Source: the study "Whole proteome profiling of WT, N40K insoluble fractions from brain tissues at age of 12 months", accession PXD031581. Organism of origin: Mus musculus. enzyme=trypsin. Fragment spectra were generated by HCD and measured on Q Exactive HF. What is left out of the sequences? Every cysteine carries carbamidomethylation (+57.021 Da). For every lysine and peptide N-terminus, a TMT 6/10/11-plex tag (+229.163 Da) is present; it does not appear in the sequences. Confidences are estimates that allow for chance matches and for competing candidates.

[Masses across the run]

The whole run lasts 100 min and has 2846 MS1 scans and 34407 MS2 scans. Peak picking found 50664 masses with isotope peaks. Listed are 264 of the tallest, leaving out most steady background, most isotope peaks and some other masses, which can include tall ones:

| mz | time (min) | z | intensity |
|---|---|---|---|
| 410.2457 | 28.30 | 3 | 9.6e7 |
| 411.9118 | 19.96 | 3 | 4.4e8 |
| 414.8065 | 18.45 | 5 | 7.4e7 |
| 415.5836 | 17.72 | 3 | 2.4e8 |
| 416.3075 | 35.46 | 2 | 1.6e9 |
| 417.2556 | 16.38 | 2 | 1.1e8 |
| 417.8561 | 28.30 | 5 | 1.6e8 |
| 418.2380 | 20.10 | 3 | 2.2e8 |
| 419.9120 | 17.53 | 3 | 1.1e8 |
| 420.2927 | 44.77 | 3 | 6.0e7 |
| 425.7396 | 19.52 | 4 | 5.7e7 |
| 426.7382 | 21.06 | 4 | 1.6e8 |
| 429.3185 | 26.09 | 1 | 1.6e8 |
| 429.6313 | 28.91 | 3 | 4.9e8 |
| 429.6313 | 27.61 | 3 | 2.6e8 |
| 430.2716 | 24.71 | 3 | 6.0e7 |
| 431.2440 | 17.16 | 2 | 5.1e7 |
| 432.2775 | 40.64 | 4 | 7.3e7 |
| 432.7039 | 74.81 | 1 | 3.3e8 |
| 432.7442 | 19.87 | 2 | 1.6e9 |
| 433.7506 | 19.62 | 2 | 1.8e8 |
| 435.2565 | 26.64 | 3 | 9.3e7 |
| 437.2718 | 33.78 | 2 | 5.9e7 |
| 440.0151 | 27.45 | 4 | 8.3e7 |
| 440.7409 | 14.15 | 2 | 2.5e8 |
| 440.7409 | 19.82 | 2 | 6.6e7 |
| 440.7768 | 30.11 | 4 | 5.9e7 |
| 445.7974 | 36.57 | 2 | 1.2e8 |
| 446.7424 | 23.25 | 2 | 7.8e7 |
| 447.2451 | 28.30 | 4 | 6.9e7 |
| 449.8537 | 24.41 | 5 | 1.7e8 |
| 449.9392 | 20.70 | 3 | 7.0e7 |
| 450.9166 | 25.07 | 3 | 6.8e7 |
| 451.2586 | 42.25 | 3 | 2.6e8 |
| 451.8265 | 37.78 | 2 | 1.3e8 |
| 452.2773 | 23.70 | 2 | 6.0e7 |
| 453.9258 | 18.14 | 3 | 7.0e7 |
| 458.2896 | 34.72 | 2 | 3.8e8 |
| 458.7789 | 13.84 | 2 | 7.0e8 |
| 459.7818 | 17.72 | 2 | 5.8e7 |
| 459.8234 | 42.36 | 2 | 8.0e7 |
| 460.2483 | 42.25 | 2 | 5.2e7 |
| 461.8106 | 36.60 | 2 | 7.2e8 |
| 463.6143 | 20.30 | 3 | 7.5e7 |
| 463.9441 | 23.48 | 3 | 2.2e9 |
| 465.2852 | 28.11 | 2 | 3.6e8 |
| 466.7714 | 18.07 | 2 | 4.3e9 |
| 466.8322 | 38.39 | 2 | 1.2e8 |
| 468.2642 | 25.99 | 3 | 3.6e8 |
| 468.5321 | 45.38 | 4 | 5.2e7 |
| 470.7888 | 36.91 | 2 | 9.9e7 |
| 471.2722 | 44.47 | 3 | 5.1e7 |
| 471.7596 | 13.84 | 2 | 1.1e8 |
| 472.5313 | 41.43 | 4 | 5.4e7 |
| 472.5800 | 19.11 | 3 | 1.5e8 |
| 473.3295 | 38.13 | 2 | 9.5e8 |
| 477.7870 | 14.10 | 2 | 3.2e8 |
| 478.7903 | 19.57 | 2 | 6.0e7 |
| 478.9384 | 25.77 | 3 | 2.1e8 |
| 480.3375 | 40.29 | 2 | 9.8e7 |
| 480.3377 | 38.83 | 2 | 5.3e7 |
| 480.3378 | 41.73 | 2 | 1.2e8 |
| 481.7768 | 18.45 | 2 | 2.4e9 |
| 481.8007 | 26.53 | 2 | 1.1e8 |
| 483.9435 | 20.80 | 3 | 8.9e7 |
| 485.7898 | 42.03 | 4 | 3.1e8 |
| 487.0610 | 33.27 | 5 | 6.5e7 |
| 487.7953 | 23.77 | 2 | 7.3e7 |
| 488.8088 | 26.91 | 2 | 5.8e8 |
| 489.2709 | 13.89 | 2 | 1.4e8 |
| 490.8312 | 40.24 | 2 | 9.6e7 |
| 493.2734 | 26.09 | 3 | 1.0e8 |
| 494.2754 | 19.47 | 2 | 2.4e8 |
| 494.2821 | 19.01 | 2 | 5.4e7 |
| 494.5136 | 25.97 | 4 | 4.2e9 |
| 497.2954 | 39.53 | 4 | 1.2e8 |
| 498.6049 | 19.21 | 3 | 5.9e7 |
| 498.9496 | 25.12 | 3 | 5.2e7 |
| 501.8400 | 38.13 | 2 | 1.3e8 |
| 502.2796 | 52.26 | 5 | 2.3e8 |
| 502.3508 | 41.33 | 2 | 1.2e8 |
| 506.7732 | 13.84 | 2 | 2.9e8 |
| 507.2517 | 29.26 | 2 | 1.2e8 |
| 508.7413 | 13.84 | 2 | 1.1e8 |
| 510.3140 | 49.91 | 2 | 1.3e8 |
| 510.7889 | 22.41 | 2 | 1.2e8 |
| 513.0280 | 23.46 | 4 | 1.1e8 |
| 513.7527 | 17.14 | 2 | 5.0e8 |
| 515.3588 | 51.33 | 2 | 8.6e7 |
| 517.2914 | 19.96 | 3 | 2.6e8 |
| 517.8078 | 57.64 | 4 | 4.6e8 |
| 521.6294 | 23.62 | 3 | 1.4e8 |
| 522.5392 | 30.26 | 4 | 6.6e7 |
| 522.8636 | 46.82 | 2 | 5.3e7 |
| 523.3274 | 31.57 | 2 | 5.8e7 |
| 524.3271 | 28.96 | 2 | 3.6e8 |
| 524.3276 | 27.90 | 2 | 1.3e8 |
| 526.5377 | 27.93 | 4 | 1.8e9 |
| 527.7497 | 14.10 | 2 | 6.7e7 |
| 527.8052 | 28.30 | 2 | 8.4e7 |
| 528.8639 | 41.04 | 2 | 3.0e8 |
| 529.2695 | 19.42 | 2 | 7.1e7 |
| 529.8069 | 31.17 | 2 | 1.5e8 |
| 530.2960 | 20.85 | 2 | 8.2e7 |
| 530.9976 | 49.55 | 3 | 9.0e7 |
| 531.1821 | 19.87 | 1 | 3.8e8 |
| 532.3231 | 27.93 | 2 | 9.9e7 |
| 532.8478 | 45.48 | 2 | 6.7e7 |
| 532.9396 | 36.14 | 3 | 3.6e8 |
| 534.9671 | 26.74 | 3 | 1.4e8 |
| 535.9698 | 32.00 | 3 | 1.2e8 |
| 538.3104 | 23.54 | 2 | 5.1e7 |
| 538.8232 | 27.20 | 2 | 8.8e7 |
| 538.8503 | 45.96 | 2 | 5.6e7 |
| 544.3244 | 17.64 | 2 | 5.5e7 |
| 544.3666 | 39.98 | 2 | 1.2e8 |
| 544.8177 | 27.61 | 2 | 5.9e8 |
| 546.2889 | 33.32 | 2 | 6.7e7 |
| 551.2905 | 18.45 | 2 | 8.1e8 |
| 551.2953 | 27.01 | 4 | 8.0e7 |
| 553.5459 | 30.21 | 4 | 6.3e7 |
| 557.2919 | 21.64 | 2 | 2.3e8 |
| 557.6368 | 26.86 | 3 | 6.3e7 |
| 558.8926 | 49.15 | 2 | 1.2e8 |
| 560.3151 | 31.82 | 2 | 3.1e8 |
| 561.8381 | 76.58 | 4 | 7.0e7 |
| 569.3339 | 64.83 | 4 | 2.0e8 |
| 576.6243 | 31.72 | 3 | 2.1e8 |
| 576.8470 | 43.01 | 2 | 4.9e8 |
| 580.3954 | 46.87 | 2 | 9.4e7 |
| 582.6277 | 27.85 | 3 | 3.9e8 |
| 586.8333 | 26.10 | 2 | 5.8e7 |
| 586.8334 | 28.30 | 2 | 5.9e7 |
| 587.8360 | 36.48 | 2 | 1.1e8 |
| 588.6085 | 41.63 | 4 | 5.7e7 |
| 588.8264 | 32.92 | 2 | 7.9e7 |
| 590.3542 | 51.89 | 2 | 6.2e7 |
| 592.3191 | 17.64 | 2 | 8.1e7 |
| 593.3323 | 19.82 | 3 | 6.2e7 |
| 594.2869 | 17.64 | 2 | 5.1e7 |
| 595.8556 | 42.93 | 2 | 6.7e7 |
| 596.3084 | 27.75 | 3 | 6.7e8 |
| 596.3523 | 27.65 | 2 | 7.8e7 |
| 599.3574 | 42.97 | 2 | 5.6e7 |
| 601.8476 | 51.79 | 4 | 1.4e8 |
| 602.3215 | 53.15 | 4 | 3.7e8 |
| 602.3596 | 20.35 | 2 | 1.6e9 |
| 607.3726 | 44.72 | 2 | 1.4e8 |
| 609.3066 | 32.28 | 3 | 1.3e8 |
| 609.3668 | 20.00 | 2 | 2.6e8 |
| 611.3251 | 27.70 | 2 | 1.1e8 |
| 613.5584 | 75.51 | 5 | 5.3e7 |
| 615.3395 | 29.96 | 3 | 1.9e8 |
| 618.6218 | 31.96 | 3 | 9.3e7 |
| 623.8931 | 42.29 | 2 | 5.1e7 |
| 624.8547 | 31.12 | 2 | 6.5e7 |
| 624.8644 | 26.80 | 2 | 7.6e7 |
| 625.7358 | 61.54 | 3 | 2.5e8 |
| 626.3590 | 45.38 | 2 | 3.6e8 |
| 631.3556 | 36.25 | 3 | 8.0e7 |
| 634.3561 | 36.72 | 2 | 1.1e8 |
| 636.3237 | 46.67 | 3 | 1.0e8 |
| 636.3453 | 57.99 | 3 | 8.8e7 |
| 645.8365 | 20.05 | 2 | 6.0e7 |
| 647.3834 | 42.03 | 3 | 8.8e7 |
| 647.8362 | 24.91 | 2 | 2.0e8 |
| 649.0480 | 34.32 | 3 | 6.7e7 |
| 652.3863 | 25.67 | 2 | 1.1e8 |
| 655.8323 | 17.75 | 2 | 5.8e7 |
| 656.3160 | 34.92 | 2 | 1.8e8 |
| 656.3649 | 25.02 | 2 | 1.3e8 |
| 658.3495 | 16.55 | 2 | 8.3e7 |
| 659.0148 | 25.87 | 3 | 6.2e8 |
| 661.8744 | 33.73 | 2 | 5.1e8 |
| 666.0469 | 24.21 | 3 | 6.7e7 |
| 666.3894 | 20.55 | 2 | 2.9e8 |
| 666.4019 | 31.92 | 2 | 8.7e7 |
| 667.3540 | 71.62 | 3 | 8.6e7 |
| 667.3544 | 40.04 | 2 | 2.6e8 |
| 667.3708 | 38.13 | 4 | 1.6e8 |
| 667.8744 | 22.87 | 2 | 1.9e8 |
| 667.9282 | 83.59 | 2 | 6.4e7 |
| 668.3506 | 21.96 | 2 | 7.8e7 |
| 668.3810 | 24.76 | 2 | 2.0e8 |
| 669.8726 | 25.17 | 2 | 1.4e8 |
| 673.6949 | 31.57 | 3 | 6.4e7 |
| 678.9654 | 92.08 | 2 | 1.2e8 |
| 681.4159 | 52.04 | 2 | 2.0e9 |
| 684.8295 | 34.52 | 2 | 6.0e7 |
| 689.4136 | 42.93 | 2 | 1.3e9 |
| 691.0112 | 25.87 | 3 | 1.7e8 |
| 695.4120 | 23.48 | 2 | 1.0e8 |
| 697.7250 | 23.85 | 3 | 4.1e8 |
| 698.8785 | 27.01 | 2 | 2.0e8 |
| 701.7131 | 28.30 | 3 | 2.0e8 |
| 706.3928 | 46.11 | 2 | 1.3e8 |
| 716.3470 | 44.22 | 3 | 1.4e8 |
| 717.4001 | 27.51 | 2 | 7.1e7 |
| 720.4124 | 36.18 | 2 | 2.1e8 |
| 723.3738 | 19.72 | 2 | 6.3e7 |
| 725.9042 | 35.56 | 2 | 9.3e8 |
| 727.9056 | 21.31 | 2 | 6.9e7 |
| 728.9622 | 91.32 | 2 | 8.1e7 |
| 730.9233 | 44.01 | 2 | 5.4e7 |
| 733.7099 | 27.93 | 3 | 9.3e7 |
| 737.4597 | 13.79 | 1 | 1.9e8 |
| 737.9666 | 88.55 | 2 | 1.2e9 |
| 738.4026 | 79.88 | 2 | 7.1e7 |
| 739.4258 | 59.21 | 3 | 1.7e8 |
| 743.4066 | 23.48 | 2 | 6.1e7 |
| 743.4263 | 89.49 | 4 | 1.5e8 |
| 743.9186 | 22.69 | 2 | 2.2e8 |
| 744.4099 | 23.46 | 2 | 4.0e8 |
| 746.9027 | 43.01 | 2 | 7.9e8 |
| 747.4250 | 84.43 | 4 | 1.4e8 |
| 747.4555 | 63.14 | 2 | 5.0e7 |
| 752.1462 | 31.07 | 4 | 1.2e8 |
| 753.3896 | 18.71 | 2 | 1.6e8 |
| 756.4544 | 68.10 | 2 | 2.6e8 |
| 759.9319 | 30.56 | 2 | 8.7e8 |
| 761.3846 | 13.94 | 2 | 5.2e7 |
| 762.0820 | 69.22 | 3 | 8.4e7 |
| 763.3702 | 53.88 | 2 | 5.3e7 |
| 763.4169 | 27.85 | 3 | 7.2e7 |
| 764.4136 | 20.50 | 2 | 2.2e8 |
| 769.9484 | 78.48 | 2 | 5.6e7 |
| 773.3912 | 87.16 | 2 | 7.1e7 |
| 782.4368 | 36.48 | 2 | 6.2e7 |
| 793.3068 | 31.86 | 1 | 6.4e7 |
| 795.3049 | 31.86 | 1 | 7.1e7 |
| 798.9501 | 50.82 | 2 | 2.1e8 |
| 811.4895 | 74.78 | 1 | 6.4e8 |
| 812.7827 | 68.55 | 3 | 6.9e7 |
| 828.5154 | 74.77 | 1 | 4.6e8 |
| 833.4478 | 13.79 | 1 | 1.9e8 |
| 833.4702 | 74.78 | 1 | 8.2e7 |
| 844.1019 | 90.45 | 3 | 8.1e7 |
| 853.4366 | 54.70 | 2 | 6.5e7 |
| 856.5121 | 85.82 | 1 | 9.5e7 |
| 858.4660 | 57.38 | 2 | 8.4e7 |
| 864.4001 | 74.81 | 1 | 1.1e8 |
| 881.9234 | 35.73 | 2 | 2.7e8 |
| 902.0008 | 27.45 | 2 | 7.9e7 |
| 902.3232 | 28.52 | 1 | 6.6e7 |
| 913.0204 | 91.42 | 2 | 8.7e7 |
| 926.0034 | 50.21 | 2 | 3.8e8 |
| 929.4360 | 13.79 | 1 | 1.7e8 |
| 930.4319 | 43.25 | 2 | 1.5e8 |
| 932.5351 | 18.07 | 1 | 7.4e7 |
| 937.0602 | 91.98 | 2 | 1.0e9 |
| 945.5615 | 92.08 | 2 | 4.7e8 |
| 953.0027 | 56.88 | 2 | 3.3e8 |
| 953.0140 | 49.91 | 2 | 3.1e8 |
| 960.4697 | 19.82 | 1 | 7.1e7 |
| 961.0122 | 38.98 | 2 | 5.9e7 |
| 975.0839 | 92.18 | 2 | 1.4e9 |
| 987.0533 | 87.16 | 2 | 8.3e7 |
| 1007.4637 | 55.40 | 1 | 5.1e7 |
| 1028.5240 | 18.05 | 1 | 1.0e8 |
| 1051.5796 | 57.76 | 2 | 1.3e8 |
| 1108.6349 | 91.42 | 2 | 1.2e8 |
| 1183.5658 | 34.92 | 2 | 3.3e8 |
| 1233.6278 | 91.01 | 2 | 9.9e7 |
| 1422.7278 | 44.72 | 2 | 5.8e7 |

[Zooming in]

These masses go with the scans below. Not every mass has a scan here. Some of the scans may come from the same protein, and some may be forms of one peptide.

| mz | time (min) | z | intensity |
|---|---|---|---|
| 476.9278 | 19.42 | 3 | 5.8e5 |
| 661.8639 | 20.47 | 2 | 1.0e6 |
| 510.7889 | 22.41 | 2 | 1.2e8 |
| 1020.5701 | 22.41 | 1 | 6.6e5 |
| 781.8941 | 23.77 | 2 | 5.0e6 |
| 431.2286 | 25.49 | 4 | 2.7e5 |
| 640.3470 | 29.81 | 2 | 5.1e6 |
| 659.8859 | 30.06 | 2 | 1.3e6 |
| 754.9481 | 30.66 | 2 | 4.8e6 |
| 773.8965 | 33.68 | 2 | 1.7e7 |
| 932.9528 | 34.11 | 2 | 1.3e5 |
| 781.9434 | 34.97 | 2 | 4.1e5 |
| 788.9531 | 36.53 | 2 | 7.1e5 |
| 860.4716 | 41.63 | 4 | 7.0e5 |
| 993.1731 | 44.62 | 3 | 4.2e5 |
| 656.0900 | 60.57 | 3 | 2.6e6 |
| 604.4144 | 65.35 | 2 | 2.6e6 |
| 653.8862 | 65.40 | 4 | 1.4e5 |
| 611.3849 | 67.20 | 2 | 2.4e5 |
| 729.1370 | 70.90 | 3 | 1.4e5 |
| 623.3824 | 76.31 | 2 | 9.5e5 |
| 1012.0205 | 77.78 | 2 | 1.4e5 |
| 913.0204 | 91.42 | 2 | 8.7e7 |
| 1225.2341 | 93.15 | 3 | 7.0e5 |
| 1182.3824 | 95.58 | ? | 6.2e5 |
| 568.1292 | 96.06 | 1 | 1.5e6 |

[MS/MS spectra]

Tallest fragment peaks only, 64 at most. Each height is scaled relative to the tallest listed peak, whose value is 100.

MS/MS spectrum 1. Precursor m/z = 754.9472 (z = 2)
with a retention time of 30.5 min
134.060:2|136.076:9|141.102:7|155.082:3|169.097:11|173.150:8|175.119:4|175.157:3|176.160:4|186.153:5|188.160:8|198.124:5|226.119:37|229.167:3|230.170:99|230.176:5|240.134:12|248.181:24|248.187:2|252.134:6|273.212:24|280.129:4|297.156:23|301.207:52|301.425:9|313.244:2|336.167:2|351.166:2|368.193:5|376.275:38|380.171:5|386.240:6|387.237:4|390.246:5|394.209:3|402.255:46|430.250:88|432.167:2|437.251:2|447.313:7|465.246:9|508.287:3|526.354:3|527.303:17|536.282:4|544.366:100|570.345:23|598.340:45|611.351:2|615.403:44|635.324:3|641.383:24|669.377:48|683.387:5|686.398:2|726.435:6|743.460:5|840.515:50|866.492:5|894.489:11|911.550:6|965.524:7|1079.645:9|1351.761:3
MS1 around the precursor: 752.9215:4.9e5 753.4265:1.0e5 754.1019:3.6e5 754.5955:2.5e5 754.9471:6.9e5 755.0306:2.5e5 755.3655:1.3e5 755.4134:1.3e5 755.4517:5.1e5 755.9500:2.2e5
Proposed peptide: AEPAAPQAPAK [confident]
Peak identities: 141.102 is int PA-CO | 169.097 is int PA | 198.124 is int PQ-CO | 226.119 is int PQ | 230.170 is cleaved tag | 240.134 is int PAA | 273.212 is a1 | 297.156 is int APQ | 301.207 is b1 | 368.193 is int AAPQ | 376.275 is y1 | 394.209 is int PQAP | 402.255 is a2 | 430.250 is b2 | 447.313 is y2 | 465.246 is int PAAPQ | 526.354 is y3-H2O | 527.303 is b3 | 536.282 is int PAAPQA | 544.366 is y3 | 570.345 is a4 | 598.340 is b4 | 615.403 is y4 | 641.383 is a5 | 669.377 is b5 | 726.435 is y5-NH3 | 743.460 is y5 | 840.515 is y6 | 866.492 is a7 | 894.489 is b7 | 911.550 is y7 | 965.524 is b8 | 1079.645 is y9

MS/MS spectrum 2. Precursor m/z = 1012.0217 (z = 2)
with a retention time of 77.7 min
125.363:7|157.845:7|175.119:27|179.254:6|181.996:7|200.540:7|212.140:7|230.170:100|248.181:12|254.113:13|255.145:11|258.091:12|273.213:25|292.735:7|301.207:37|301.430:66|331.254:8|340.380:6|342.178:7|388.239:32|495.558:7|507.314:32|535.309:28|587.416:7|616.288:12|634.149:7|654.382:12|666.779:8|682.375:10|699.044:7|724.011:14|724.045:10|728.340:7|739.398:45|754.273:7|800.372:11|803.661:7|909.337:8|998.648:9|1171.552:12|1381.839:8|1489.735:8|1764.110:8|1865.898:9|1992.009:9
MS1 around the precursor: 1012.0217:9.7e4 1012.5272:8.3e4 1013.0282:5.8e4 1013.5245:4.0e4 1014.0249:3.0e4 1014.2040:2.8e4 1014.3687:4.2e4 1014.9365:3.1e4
Proposed peptide: ASFFGIGGAVSPSPCSPR [confident]
Peak identities: 175.119 is y1 | 230.170 is cleaved tag | 255.145 is y2-NH3 | 258.091 is int PC | 273.213 is a1 | 301.207 is b1 | 342.178 is y3-NH3 | 388.239 is b2 | 507.314 is a3 | 535.309 is b3 | 616.288 is y5 | 654.382 is a4 | 682.375 is b4 | 739.398 is b5 | 800.372 is y7 | 1171.552 is y12

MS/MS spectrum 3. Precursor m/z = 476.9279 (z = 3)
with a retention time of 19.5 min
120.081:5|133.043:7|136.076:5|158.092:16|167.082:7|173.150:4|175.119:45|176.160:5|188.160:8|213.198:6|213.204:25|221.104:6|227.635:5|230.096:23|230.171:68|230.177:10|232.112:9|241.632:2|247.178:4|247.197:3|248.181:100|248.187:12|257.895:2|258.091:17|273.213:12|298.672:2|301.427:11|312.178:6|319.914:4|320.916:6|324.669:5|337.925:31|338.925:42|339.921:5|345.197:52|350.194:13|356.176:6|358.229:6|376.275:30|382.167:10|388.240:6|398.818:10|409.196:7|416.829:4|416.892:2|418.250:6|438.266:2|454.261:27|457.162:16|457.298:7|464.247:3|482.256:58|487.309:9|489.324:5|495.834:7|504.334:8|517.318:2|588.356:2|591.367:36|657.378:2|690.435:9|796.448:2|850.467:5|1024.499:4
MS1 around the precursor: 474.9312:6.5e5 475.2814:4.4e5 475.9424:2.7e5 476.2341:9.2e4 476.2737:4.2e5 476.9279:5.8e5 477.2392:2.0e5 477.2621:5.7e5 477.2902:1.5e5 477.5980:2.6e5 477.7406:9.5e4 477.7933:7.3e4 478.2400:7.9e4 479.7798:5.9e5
Proposed peptide: DHPCVSQK [confident]
Peak identities: 133.043 is Imm-C(cam) | 230.171 is cleaved tag | 241.632 is b2^2+ | 345.197 is b1 | 376.275 is y1 | 454.261 is a2 | 464.247 is b2-H2O | 482.256 is b2 | 487.309 is y2-NH3 | 504.334 is y2 | 591.367 is y3 | 690.435 is y4 | 850.467 is y5

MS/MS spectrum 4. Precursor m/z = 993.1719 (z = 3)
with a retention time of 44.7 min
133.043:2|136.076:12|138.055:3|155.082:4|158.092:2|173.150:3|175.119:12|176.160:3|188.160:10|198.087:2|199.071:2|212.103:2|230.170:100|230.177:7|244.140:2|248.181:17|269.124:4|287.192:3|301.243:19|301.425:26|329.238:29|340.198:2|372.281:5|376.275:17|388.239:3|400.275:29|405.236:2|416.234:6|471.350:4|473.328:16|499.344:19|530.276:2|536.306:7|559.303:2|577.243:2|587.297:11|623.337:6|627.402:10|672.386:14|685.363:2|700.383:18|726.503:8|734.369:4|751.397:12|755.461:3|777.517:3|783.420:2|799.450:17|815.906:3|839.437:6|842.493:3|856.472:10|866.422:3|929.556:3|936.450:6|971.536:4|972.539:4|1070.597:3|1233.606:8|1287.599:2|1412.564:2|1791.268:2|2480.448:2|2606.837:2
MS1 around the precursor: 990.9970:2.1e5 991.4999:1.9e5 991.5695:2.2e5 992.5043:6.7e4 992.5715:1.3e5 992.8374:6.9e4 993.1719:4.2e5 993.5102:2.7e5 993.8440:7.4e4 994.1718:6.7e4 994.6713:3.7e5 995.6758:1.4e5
Proposed peptide: VAVQQSEVCEDRIPGNVDQSCK selected as M+1 [confident]
Peak identities: 133.043 is Imm-C(cam) | 230.170 is cleaved tag | 269.124 is int PGN | 301.243 is a1 | 329.238 is b1 | 372.281 is a2 | 376.275 is y1 | 400.275 is b2 | 471.350 is a3 | 499.344 is b3 | 536.306 is y2 | 623.337 is y3 | 627.402 is b4 | 734.369 is y4-NH3 | 751.397 is y4 | 755.461 is b5 | 815.906 is b12^2+ | 842.493 is b6 | 866.422 is y5 | 971.536 is b7 | 972.539 is b7 isotope | 1070.597 is b8 | 1233.606 is y9

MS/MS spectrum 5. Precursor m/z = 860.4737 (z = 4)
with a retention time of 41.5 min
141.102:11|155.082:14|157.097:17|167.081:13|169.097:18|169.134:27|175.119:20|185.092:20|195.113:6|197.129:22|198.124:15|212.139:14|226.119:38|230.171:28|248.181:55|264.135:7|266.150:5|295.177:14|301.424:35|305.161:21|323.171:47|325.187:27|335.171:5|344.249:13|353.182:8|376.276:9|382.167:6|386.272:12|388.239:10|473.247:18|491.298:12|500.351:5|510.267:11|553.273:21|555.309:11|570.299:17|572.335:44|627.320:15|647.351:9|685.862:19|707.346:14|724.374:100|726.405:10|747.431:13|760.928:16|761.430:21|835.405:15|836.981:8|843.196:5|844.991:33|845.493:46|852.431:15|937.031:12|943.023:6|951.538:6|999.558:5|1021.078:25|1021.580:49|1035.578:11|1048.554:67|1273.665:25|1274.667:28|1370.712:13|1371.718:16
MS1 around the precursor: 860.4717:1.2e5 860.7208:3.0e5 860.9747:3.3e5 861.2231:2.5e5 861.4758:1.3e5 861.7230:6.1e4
Proposed peptide: RAN(deam)SVQAARPAPAPVPSPAPPQPVQPGPPGGSR [fairly confident]
Peak identities: 175.119 is y1 | 230.171 is cleaved tag | 266.150 is int PAP | 305.161 is y7-H2O^2+ | 323.171 is int PPQ | 325.187 is int QPV | 353.182 is int PSPA | 386.272 is b1 | 473.247 is y5 | 553.273 is y6-NH3 | 555.309 is b3-NH3 | 570.299 is y6 | 572.335 is b3 | 627.320 is y7 | 647.351 is int PPQPVQ | 685.862 is y14^2+ | 707.346 is y8-NH3 | 724.374 is y8 | 760.928 is b13^2+ | 761.430 is b13^2+ isotope | 835.405 is y9-NH3 | 852.431 is y9 | 999.558 is b18^2+ | 1048.554 is y11 | 1273.665 is y13 | 1274.667 is y13 isotope | 1370.712 is y14 | 1371.718 is y14 isotope

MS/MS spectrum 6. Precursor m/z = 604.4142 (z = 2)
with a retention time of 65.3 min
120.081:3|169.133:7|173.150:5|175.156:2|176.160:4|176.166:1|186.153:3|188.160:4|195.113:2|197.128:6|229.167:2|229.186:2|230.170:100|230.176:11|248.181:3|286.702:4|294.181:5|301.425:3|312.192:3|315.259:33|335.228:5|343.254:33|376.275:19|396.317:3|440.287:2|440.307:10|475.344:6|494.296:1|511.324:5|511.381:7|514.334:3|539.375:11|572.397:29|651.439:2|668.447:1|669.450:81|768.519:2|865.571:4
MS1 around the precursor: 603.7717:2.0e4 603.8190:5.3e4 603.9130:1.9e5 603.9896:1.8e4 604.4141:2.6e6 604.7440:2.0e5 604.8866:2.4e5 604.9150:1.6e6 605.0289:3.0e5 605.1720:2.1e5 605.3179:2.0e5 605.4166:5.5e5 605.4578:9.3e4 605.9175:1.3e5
Proposed peptide: LPVPPVK [confident]
Peak identities: 169.133 is int PV-CO | 195.113 is int PP | 197.128 is int PV | 230.170 is cleaved tag | 294.181 is int PVP | 315.259 is a1 | 335.228 is y4^2+ | 343.254 is b1 | 376.275 is y1 | 440.307 is b2 | 475.344 is y2 | 511.381 is a3 | 539.375 is b3 | 572.397 is y3 | 651.439 is y4-H2O | 669.450 is y4 | 768.519 is y5 | 865.571 is y6

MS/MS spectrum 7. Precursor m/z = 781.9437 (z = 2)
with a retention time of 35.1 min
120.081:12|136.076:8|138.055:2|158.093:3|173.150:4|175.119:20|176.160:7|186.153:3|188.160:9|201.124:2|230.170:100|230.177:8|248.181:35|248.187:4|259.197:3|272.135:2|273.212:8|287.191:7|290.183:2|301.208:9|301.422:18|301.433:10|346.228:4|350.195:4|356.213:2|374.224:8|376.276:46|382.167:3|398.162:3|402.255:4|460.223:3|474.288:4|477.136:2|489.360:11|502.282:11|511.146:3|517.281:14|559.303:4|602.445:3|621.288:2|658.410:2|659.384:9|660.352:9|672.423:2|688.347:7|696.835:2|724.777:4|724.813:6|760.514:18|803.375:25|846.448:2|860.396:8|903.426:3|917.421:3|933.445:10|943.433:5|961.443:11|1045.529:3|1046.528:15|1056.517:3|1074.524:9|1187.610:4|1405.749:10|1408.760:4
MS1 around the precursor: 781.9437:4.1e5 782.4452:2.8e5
Proposed peptide: GSQGEDGTLIK [confident]
Peak identities: 230.170 is cleaved tag | 259.197 is a1 | 287.191 is b1 | 346.228 is a2 | 356.213 is b2-H2O | 374.224 is b2 | 376.276 is y1 | 474.288 is a3 | 489.360 is y2 | 502.282 is b3 | 559.303 is b4 | 602.445 is y3 | 660.352 is a5 | 688.347 is b5 | 760.514 is y5 | 803.375 is b6 | 860.396 is b7 | 933.445 is a8 | 943.433 is b8-H2O | 961.443 is b8 | 1046.528 is a9 | 1056.517 is b9-H2O | 1074.524 is b9 | 1187.610 is b10

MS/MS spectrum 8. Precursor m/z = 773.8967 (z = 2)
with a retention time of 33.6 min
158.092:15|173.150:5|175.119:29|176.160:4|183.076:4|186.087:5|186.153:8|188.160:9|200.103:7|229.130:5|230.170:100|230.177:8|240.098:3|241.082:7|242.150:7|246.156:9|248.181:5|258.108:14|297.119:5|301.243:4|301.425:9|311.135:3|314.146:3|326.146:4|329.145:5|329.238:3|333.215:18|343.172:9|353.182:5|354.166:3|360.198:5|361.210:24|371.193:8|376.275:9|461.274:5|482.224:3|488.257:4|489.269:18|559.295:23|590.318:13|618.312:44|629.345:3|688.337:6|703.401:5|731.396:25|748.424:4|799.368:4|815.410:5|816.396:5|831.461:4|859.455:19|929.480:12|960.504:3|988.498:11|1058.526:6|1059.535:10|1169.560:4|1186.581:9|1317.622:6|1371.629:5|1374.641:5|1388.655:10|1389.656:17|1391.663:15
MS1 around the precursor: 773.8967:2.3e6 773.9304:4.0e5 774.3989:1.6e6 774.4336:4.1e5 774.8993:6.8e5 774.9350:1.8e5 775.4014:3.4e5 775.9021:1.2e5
Proposed peptide: MQELQEAQNAR [confident]
Peak identities: 158.092 is y1-NH3 | 175.119 is y1 | 186.087 is int NA | 200.103 is int AQ | 229.130 is y2-NH3 | 230.170 is cleaved tag | 240.098 is int QE-H2O | 242.150 is int LQ | 246.156 is y2 | 258.108 is int QE | 311.135 is int QEA-H2O | 314.146 is int AQN | 329.145 is int QEA | 333.215 is a1 | 343.172 is y3-NH3 | 353.182 is int QEL-H2O | 360.198 is y3 | 361.210 is b1 | 371.193 is int QEL | 461.274 is a2 | 488.257 is y4 | 489.269 is b2 | 559.295 is y5 | 590.318 is a3 | 618.312 is b3 | 688.337 is y6 | 703.401 is a4 | 731.396 is b4 | 799.368 is y7-NH3 | 816.396 is y7 | 831.461 is a5 | 859.455 is b5 | 929.480 is y8 | 960.504 is a6 | 988.498 is b6 | 1058.526 is y9 | 1059.535 is b7 | 1186.581 is y10

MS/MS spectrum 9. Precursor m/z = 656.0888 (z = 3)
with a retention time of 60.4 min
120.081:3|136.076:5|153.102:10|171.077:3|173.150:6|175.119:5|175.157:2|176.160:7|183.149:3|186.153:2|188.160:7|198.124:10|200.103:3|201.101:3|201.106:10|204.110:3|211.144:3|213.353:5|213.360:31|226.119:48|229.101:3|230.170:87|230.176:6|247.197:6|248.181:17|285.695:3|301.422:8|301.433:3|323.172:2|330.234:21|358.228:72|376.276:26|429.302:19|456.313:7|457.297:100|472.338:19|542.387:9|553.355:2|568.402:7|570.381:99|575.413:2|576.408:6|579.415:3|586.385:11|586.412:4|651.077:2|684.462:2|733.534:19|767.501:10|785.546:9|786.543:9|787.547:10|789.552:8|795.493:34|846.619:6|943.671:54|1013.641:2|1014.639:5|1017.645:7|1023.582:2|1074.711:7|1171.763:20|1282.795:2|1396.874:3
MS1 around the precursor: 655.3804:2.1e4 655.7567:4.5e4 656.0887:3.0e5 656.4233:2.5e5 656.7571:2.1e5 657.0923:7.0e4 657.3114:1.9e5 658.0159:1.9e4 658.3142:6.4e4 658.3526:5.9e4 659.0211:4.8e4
Proposed peptide: QVLPQPMPIKK [confident]
Peak identities: 183.149 is int LP-CO | 198.124 is int PQ-CO | 201.106 is int PM-CO | 211.144 is int LP | 226.119 is int PQ | 229.101 is int PM | 230.170 is cleaved tag | 323.172 is int PQP | 330.234 is a1 | 358.228 is b1 | 376.276 is y1 | 429.302 is a2 | 457.297 is b2 | 472.338 is y4^2+ | 542.387 is a3 | 553.355 is b3-NH3 | 568.402 is int PIK | 570.381 is b3 | 586.385 is y6^2+ | 733.534 is y2 | 767.501 is a5 | 795.493 is b5 | 846.619 is y3 | 943.671 is y4 | 1023.582 is b7 | 1074.711 is y5 | 1171.763 is y6 | 1282.795 is y7-NH3 | 1396.874 is y8

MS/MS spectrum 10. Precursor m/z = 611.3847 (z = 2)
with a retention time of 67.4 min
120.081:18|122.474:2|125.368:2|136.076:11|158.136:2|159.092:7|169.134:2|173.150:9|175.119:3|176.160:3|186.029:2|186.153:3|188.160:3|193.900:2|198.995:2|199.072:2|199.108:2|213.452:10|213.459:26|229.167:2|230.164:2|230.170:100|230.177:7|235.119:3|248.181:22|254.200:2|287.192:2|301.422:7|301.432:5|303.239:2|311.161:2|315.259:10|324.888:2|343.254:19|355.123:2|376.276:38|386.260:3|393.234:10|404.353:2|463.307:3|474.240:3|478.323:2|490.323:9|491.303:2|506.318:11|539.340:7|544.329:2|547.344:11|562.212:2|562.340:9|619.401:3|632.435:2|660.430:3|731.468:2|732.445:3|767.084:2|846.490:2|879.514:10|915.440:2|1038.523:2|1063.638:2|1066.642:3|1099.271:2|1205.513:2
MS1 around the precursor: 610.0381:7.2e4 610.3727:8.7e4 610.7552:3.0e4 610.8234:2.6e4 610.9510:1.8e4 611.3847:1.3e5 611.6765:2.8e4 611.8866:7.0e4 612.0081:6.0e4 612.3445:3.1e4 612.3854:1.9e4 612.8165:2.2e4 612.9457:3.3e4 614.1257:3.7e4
Proposed peptide: LFGIADK [confident]
Peak identities: 120.081 is Imm-F | 230.170 is cleaved tag | 315.259 is a1 | 343.254 is b1 | 376.276 is y1 | 490.323 is b2 | 491.303 is y2 | 544.329 is y3-H2O | 547.344 is b3 | 562.340 is y3 | 632.435 is a4 | 660.430 is b4 | 731.468 is b5 | 732.445 is y5 | 846.490 is b6 | 879.514 is y6

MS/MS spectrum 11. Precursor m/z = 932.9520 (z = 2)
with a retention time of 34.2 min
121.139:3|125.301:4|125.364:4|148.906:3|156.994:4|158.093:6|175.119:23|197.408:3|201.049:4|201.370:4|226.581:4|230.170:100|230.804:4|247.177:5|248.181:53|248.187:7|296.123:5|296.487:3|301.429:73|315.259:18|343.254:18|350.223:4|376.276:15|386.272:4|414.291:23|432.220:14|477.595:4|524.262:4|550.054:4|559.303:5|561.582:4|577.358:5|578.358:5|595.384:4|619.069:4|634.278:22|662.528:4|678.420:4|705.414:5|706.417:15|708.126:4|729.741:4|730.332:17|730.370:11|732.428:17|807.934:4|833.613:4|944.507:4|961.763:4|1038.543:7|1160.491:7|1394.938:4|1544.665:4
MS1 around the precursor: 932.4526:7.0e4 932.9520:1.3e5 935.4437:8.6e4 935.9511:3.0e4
Proposed peptide: IAYQPPSEDSDQER selected as M+1 [confident]
Peak identities: 158.093 is y1-NH3 | 175.119 is y1 | 230.170 is cleaved tag | 315.259 is a1 | 343.254 is b1 | 414.291 is b2 | 432.220 is y3 | 577.358 is b3 | 578.358 is b3 isotope | 634.278 is y5 | 705.414 is b4 | 706.417 is b4 isotope

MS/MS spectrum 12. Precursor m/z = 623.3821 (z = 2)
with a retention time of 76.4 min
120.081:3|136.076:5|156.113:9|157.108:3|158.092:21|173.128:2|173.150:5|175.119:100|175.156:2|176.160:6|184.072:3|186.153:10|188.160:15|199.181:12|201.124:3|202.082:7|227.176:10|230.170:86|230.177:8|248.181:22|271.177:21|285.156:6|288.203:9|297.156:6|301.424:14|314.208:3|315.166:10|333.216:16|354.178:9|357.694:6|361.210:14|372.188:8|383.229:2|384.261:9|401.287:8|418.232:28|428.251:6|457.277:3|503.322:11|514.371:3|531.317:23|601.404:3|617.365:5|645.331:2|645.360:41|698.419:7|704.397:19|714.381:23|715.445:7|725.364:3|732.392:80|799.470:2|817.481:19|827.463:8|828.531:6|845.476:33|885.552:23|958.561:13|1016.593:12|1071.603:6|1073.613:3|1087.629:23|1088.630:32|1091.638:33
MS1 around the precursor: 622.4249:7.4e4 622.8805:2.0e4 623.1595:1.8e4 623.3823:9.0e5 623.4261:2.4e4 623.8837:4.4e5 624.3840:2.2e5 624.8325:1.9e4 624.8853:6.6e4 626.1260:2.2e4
Proposed peptide: MGINSILLR [confident]
Peak identities: 157.108 is y1-H2O | 158.092 is y1-NH3 | 173.128 is int SI-CO | 175.119 is y1 | 184.072 is int NS-H2O | 199.181 is int IL-CO | 201.124 is int SI | 202.082 is int NS | 227.176 is int IL | 230.170 is cleaved tag | 271.177 is y2-NH3 | 285.156 is int GIN | 288.203 is y2 | 297.156 is int INS-H2O | 314.208 is int SIL | 315.166 is int INS | 333.216 is a1 | 361.210 is b1 | 372.188 is int GINS | 384.261 is y3-NH3 | 401.287 is y3 | 418.232 is b2 | 428.251 is int INSI | 503.322 is a3 | 514.371 is y4 | 531.317 is b3 | 601.404 is y5 | 617.365 is a4 | 645.360 is b4 | 698.419 is y6-NH3 | 704.397 is a5 | 714.381 is b5-H2O | 715.445 is y6 | 732.392 is b5 | 817.481 is a6 | 827.463 is b6-H2O | 828.531 is y7 | 845.476 is b6 | 885.552 is y8 | 958.561 is b7

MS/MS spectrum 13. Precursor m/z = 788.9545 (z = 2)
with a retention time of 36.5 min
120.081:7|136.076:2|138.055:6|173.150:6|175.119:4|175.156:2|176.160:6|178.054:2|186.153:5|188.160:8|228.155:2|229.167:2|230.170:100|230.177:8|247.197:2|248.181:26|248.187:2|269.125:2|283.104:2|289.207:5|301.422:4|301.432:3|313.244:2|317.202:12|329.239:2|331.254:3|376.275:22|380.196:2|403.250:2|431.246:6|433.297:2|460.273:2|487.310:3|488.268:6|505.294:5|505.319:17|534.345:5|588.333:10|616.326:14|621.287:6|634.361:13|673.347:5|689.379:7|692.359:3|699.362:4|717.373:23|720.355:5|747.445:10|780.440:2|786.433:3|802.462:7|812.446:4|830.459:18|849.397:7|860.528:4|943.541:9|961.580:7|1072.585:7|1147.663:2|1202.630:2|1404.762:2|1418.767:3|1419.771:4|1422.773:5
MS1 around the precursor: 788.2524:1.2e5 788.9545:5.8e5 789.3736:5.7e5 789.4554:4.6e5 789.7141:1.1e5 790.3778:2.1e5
Proposed peptide: SNGQTIIEEK [confident]
Peak identities: 230.170 is cleaved tag | 289.207 is a1 | 317.202 is b1 | 376.275 is y1 | 403.250 is a2 | 431.246 is b2 | 460.273 is a3 | 487.310 is y2-H2O | 488.268 is b3 | 505.319 is y2 | 588.333 is a4 | 616.326 is b4 | 634.361 is y3 | 689.379 is a5 | 699.362 is b5-H2O | 717.373 is b5 | 747.445 is y4 | 780.440 is precursor-NH3^2+ | 802.462 is a6 | 812.446 is b6-H2O | 830.459 is b6 | 860.528 is y5 | 943.541 is b7 | 961.580 is y6 | 1072.585 is b8

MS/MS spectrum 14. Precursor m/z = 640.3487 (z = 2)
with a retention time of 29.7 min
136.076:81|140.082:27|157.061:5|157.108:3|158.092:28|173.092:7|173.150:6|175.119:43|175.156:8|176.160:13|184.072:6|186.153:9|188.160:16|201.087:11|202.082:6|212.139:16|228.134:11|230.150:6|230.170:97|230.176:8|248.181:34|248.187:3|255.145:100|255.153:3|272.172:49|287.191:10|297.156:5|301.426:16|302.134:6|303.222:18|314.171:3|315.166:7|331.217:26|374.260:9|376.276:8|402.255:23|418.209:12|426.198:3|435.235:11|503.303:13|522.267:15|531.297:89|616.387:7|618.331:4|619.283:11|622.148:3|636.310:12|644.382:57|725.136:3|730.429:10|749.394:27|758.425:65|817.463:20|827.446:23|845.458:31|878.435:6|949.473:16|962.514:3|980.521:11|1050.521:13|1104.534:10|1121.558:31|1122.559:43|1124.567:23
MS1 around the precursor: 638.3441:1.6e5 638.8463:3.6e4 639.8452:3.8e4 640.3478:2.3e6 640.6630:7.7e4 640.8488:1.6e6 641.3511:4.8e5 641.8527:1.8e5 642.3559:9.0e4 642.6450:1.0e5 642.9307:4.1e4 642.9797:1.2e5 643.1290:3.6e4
Proposed peptide: TAELNSYPR [confident]
Peak identities: 136.076 is Imm-Y | 157.108 is y1-H2O | 158.092 is y1-NH3 | 173.092 is int AE-CO | 175.119 is y1 | 184.072 is int NS-H2O | 201.087 is int AE | 202.082 is int NS | 228.134 is int LN | 230.170 is cleaved tag | 255.145 is y2-NH3 | 272.172 is y2 | 297.156 is int LNS-H2O | 303.222 is a1 | 314.171 is int AEL | 315.166 is int LNS | 331.217 is b1 | 374.260 is a2 | 402.255 is b2 | 418.209 is y3-NH3 | 435.235 is y3 | 503.303 is a3 | 522.267 is y4 | 531.297 is b3 | 616.387 is a4 | 619.283 is y5-NH3 | 636.310 is y5 | 644.382 is b4 | 730.429 is a5 | 749.394 is y6 | 758.425 is b5 | 817.463 is a6 | 827.446 is b6-H2O | 845.458 is b6 | 878.435 is y7 | 949.473 is y8

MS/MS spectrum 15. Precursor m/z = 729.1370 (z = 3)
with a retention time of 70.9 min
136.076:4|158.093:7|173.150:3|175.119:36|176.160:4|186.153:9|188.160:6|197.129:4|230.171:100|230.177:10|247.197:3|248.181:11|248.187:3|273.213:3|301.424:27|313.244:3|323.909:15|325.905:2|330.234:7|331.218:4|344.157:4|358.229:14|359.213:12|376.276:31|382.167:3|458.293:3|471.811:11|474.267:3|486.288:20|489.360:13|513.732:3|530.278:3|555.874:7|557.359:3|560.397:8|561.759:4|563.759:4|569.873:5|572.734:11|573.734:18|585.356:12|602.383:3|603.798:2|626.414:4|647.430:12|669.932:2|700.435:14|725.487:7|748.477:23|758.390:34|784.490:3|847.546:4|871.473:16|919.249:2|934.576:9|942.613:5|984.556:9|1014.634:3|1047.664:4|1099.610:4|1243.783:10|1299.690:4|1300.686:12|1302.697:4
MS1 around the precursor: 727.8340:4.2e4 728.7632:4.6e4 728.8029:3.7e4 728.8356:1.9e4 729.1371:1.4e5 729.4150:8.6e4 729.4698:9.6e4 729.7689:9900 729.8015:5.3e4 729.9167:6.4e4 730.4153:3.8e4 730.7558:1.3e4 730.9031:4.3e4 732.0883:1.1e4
Proposed peptide: QQVKPVISVTSALK [confident]
Peak identities: 230.171 is cleaved tag | 330.234 is a1 | 358.229 is b1 | 376.276 is y1 | 458.293 is a2 | 471.811 is b4^2+ | 486.288 is b2 | 489.360 is y2 | 557.359 is a3 | 560.397 is y3 | 569.873 is b6^2+ | 585.356 is b3 | 626.414 is b7^2+ | 647.430 is y4 | 669.932 is b8^2+ | 748.477 is y5 | 847.546 is y6 | 934.576 is y7 | 942.613 is b4 | 1047.664 is y8 | 1243.783 is y10

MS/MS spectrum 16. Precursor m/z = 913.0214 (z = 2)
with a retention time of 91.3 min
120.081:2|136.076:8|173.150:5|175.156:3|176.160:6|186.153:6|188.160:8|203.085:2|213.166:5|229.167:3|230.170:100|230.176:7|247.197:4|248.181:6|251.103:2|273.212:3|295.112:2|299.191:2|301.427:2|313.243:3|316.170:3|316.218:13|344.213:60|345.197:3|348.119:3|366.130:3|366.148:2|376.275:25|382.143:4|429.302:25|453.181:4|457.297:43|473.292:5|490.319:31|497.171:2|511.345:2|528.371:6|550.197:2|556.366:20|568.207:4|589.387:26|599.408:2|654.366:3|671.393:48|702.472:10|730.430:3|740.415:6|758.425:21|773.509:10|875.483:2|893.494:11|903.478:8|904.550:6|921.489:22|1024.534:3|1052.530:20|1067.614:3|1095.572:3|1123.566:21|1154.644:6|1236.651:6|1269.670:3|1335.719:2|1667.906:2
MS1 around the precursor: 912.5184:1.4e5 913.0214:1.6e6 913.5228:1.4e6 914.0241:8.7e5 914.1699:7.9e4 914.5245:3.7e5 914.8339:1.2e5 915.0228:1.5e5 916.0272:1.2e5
Proposed peptide: NLVDSYMAIVNK [confident]
Peak identities: 136.076 is Imm-Y | 203.085 is int MA | 230.170 is cleaved tag | 251.103 is int SY | 295.112 is int YM | 316.170 is int MAI | 316.218 is a1 | 344.213 is b1 | 348.119 is int DSY-H2O | 366.130 is int DSY | 366.148 is int YMA | 376.275 is y1 | 382.143 is int SYM | 429.302 is a2 | 453.181 is int SYMA | 457.297 is b2 | 473.292 is y2-NH3 | 490.319 is y2 | 497.171 is int DSYM | 528.371 is a3 | 556.366 is b3 | 589.387 is y3 | 654.366 is b4-NH3 | 671.393 is b4 | 702.472 is y4 | 730.430 is a5 | 740.415 is b5-H2O | 758.425 is b5 | 773.509 is y5 | 893.494 is a6 | 903.478 is b6-H2O | 904.550 is y6 | 921.489 is b6 | 1024.534 is a7 | 1052.530 is b7 | 1067.614 is y7 | 1095.572 is a8 | 1123.566 is b8 | 1154.644 is y8 | 1236.651 is b9 | 1269.670 is y9 | 1335.719 is b10

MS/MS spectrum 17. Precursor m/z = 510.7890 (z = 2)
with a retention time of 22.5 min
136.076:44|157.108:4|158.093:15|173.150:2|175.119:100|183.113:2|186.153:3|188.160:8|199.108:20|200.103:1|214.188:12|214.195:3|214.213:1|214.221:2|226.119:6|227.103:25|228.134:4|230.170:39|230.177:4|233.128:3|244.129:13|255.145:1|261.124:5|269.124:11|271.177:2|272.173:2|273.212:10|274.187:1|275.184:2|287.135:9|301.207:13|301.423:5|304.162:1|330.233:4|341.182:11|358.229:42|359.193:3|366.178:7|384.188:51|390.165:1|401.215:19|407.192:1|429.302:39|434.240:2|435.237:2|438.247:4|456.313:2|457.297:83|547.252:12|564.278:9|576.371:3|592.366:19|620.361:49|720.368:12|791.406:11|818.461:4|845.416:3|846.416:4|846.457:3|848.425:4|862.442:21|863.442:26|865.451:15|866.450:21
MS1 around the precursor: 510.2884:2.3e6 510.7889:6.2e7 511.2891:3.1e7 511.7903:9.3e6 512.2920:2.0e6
Proposed peptide: AGVYPER [confident]
Peak identities: 136.076 is Imm-Y | 157.108 is y1-H2O | 158.093 is y1-NH3 | 175.119 is y1 | 199.108 is int PE-CO | 227.103 is int PE | 230.170 is cleaved tag | 233.128 is int YP-CO | 261.124 is int YP | 273.212 is a1 | 287.135 is y2-NH3 | 301.207 is b1 | 304.162 is y2 | 330.233 is a2 | 358.229 is b2 | 384.188 is y3-NH3 | 390.165 is int YPE | 401.215 is y3 | 429.302 is a3 | 457.297 is b3 | 547.252 is y4-NH3 | 564.278 is y4 | 592.366 is a4 | 620.361 is b4 | 720.368 is y6 | 818.461 is a6 | 846.457 is b6

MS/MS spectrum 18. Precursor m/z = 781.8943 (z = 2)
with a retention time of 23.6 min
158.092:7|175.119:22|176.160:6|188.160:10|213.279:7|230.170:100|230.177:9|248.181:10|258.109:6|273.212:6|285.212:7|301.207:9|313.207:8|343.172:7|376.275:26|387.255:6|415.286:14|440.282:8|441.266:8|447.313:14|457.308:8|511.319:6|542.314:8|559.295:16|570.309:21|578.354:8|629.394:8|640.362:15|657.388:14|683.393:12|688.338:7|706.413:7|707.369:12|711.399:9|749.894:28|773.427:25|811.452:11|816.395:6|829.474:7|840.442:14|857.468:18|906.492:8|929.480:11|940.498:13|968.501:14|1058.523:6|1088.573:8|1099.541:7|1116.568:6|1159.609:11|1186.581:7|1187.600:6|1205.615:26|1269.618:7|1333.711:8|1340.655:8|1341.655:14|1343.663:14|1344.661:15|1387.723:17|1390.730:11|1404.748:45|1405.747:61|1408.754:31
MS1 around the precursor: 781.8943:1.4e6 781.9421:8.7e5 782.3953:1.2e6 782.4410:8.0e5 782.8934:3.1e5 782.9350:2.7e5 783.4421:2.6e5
Relative to scan 8, this peptide measures about 16.00 Da heavier. Recurring here: that scan's y1, y5, y6, y7, y8, y9 and y10.
Proposed peptide: M(ox)QELQEAQNAR [fairly confident]
Peak identities: 158.092 is y1-NH3 | 175.119 is y1 | 230.170 is cleaved tag | 343.172 is y3-NH3 | 441.266 is b2-CH4SO | 559.295 is y5 | 570.309 is b3-CH4SO | 683.393 is b4-CH4SO | 688.338 is y6 | 749.894 is precursor-CH4SO^2+ | 811.452 is b5-CH4SO | 816.395 is y7 | 929.480 is y8 | 940.498 is b6-CH4SO | 1058.523 is y9 | 1186.581 is y10
Likely also present: ARAEAEQMAK, 2+, precursor 781.94. Ions: 376.275 is y1 | 447.313 is y2 | 457.308 is b2 | 578.354 is y3 | 657.388 is b4 | 706.413 is y4 | 857.468 is b6 | 906.492 is y6 | 1116.568 is b8 | 1187.600 is b9

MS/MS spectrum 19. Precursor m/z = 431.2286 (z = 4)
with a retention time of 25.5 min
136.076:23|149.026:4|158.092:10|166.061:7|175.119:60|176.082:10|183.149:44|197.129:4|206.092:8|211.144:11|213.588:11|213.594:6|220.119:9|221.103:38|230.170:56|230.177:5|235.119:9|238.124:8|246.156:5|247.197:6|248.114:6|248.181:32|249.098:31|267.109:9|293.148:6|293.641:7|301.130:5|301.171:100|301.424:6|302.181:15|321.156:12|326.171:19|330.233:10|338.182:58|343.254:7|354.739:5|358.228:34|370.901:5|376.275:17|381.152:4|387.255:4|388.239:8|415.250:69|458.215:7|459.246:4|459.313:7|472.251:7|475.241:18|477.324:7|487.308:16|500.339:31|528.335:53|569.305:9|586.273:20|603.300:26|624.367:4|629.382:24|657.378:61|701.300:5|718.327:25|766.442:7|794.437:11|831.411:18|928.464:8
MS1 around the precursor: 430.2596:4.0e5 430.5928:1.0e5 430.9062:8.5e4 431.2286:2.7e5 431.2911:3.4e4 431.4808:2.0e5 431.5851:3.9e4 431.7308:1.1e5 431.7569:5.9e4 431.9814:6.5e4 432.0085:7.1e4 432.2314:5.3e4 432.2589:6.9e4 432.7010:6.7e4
Proposed peptide: QGLEHPLDQHYR [confident]
Peak identities: 136.076 is Imm-Y | 158.092 is y1-NH3 | 175.119 is y1 | 183.149 is int PL-CO | 211.144 is int PL | 230.170 is cleaved tag | 235.119 is int HP | 238.124 is y3^2+ | 249.098 is int EH-H2O | 267.109 is int EH | 293.641 is y4-NH3^2+ | 301.130 is int HY | 321.156 is y2-NH3 | 326.171 is int PLD | 330.233 is a1 | 338.182 is y2 | 358.228 is b1 | 381.152 is int DQH | 387.255 is a2 | 415.250 is b2 | 458.215 is y3-NH3 | 475.241 is y3 | 500.339 is a3 | 528.335 is b3 | 586.273 is y4-NH3 | 603.300 is y4 | 629.382 is a4 | 657.378 is b4 | 701.300 is y5-NH3 | 718.327 is y5 | 766.442 is a5 | 794.437 is b5 | 831.411 is y6 | 928.464 is y7

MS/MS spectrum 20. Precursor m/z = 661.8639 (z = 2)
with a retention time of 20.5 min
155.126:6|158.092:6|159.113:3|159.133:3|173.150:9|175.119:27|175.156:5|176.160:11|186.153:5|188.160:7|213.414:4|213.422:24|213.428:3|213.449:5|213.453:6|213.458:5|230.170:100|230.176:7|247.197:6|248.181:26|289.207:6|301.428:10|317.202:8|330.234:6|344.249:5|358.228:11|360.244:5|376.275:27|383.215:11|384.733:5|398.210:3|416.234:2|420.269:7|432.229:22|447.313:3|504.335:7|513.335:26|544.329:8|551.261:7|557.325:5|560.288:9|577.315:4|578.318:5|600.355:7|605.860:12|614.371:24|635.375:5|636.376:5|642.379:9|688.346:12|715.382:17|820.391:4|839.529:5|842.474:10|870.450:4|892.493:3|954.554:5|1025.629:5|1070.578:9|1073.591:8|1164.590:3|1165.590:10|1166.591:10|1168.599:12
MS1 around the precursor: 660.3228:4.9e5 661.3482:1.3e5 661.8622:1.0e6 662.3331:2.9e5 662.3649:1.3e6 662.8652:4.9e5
Proposed peptide: SDQQMQK [fairly confident]
Peak identities: 230.170 is cleaved tag | 289.207 is a1 | 317.202 is b1 | 376.275 is y1 | 432.229 is b2 | 504.335 is y2 | 560.288 is b3 | 635.375 is y3 | 688.346 is b4

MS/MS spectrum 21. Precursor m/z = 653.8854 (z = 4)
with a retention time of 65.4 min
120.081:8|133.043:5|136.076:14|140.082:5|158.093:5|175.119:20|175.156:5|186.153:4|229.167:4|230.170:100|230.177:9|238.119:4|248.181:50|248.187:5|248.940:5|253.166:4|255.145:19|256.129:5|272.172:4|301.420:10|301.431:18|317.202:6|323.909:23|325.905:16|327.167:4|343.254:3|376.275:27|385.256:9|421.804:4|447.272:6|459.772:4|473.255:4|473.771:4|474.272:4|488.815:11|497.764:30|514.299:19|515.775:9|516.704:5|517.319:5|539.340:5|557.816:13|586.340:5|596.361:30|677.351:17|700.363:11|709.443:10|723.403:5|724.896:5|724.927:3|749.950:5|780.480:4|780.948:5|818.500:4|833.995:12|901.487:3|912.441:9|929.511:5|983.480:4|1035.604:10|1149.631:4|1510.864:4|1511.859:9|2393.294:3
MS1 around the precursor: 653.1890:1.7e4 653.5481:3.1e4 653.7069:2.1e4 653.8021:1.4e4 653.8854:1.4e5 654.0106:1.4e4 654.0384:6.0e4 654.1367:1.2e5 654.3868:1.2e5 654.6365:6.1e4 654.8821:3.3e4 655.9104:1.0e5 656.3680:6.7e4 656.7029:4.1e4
Proposed peptide: SLSCLRPAPPLRPSAALGYK [confident]
Peak identities: 133.043 is Imm-C(cam) | 136.076 is Imm-Y | 230.170 is cleaved tag | 238.119 is int PSA-H2O | 256.129 is int PSA | 317.202 is b1 | 327.167 is int PSAA | 376.275 is y1 | 473.771 is b6^2+ | 474.272 is b6^2+ isotope | 517.319 is b3 | 539.340 is y2 | 557.816 is b8^2+ | 596.361 is y3 | 677.351 is b4 | 709.443 is y4 | 749.950 is y12^2+ | 780.480 is y5 | 780.948 is b12-NH3^2+ | 833.995 is y14^2+ | 929.511 is b6-NH3 | 1035.604 is y8

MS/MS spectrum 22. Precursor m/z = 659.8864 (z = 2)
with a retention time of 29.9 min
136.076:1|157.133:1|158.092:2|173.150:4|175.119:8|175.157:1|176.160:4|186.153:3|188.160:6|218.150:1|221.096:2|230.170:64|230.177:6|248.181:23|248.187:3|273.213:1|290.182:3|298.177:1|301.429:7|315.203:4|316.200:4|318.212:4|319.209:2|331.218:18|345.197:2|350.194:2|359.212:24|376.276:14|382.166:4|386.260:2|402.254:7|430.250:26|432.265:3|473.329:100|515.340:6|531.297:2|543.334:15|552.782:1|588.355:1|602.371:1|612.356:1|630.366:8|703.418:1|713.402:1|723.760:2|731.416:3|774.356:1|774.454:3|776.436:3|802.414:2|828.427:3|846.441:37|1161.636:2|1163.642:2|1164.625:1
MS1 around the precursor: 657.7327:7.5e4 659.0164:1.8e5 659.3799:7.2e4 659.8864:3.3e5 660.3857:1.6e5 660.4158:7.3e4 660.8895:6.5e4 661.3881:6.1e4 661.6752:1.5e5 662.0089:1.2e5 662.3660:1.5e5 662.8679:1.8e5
Proposed peptide: EALSTDPK [confident]
Peak identities: 230.170 is cleaved tag | 331.218 is a1 | 359.212 is b1 | 376.276 is y1 | 402.254 is a2 | 430.250 is b2 | 473.329 is y2 | 515.340 is a3 | 543.334 is b3 | 588.355 is y3 | 602.371 is a4 | 612.356 is b4-H2O | 630.366 is b4 | 703.418 is a5 | 713.402 is b5-H2O | 731.416 is b5 | 776.436 is y5 | 828.427 is b6-H2O | 846.441 is b6

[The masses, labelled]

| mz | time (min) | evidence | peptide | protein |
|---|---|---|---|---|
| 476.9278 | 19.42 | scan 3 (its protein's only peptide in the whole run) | DHPCVSQK | Kcnk4 (rests on one peptide) |
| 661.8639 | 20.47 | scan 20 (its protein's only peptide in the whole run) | SDQQMQK | Ebna1bp2 (rests on one peptide) |
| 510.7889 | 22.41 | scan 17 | AGVYPER | Dnm1 |
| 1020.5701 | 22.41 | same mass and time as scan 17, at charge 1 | AGVYPER | Dnm1 |
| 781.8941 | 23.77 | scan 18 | M(ox)QELQEAQNAR | Tjp2 |
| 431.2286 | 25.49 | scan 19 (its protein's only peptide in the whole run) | QGLEHPLDQHYR | Parp2 (rests on one peptide) |
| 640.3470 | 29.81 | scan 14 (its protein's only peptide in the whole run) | TAELNSYPR | Ksr1 (rests on one peptide) |
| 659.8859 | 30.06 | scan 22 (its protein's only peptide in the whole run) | EALSTDPK | Matk (rests on one peptide) |
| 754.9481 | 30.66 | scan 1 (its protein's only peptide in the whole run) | AEPAAPQAPAK | Myl6b (rests on one peptide) |
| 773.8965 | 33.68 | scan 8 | MQELQEAQNAR | Tjp2 |
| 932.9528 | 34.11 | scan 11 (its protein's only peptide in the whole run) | IAYQPPSEDSDQER selected as M+1 | Frem2 (rests on one peptide) |
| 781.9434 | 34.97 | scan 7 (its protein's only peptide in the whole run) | GSQGEDGTLIK | Mapkbp1 (rests on one peptide) |
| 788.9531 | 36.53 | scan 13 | SNGQTIIEEK | Arhgef6 |
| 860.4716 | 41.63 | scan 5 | RAN(deam)SVQAARPAPAPVPSPAPPQPVQPGPPGGSR | Rph3a |
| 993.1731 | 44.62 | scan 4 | VAVQQSEVCEDRIPGNVDQSCK selected as M+1 | Nek1 |
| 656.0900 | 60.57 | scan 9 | QVLPQPMPIKK | Rph3a |
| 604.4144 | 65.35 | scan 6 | LPVPPVK | Nifk |
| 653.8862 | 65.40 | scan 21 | SLSCLRPAPPLRPSAALGYK | Arhgef6 |
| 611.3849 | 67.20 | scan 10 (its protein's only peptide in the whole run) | LFGIADK | Hars2 (rests on one peptide) |
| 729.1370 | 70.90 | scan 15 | QQVKPVISVTSALK | Nek1 |
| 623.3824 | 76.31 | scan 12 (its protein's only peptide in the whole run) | MGINSILLR | Tmem35a (rests on one peptide) |
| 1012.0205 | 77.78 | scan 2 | ASFFGIGGAVSPSPCSPR | Nek1 |
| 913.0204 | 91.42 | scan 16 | NLVDSYMAIVNK | Dnm1 |
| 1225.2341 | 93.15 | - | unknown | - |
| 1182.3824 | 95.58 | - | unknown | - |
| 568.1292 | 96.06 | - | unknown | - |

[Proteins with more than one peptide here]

- Scans 2, 4 and 15: 3 peptides of Serine/threonine-protein kinase Nek1 (Nek1, P51954). These scans cover residues 422-439, 622-635 and 887-908 of its 1203 residues.
- Scans 5 and 9: 2 peptides of Rabphilin-3A (Rph3a, P47708). These scans cover residues 161-171 and 268-300 of its 681 residues.
- Scans 13 and 21: 2 peptides of Rho guanine nucleotide exchange factor 6 (Arhgef6, Q8K4I3). These scans cover residues 589-608 and 698-707 of its 771 residues.
- Scans 16 and 17: 2 peptides of Dynamin-1 (Dnm1, P39053). These scans cover residues 623-629 and 664-675 of its 867 residues.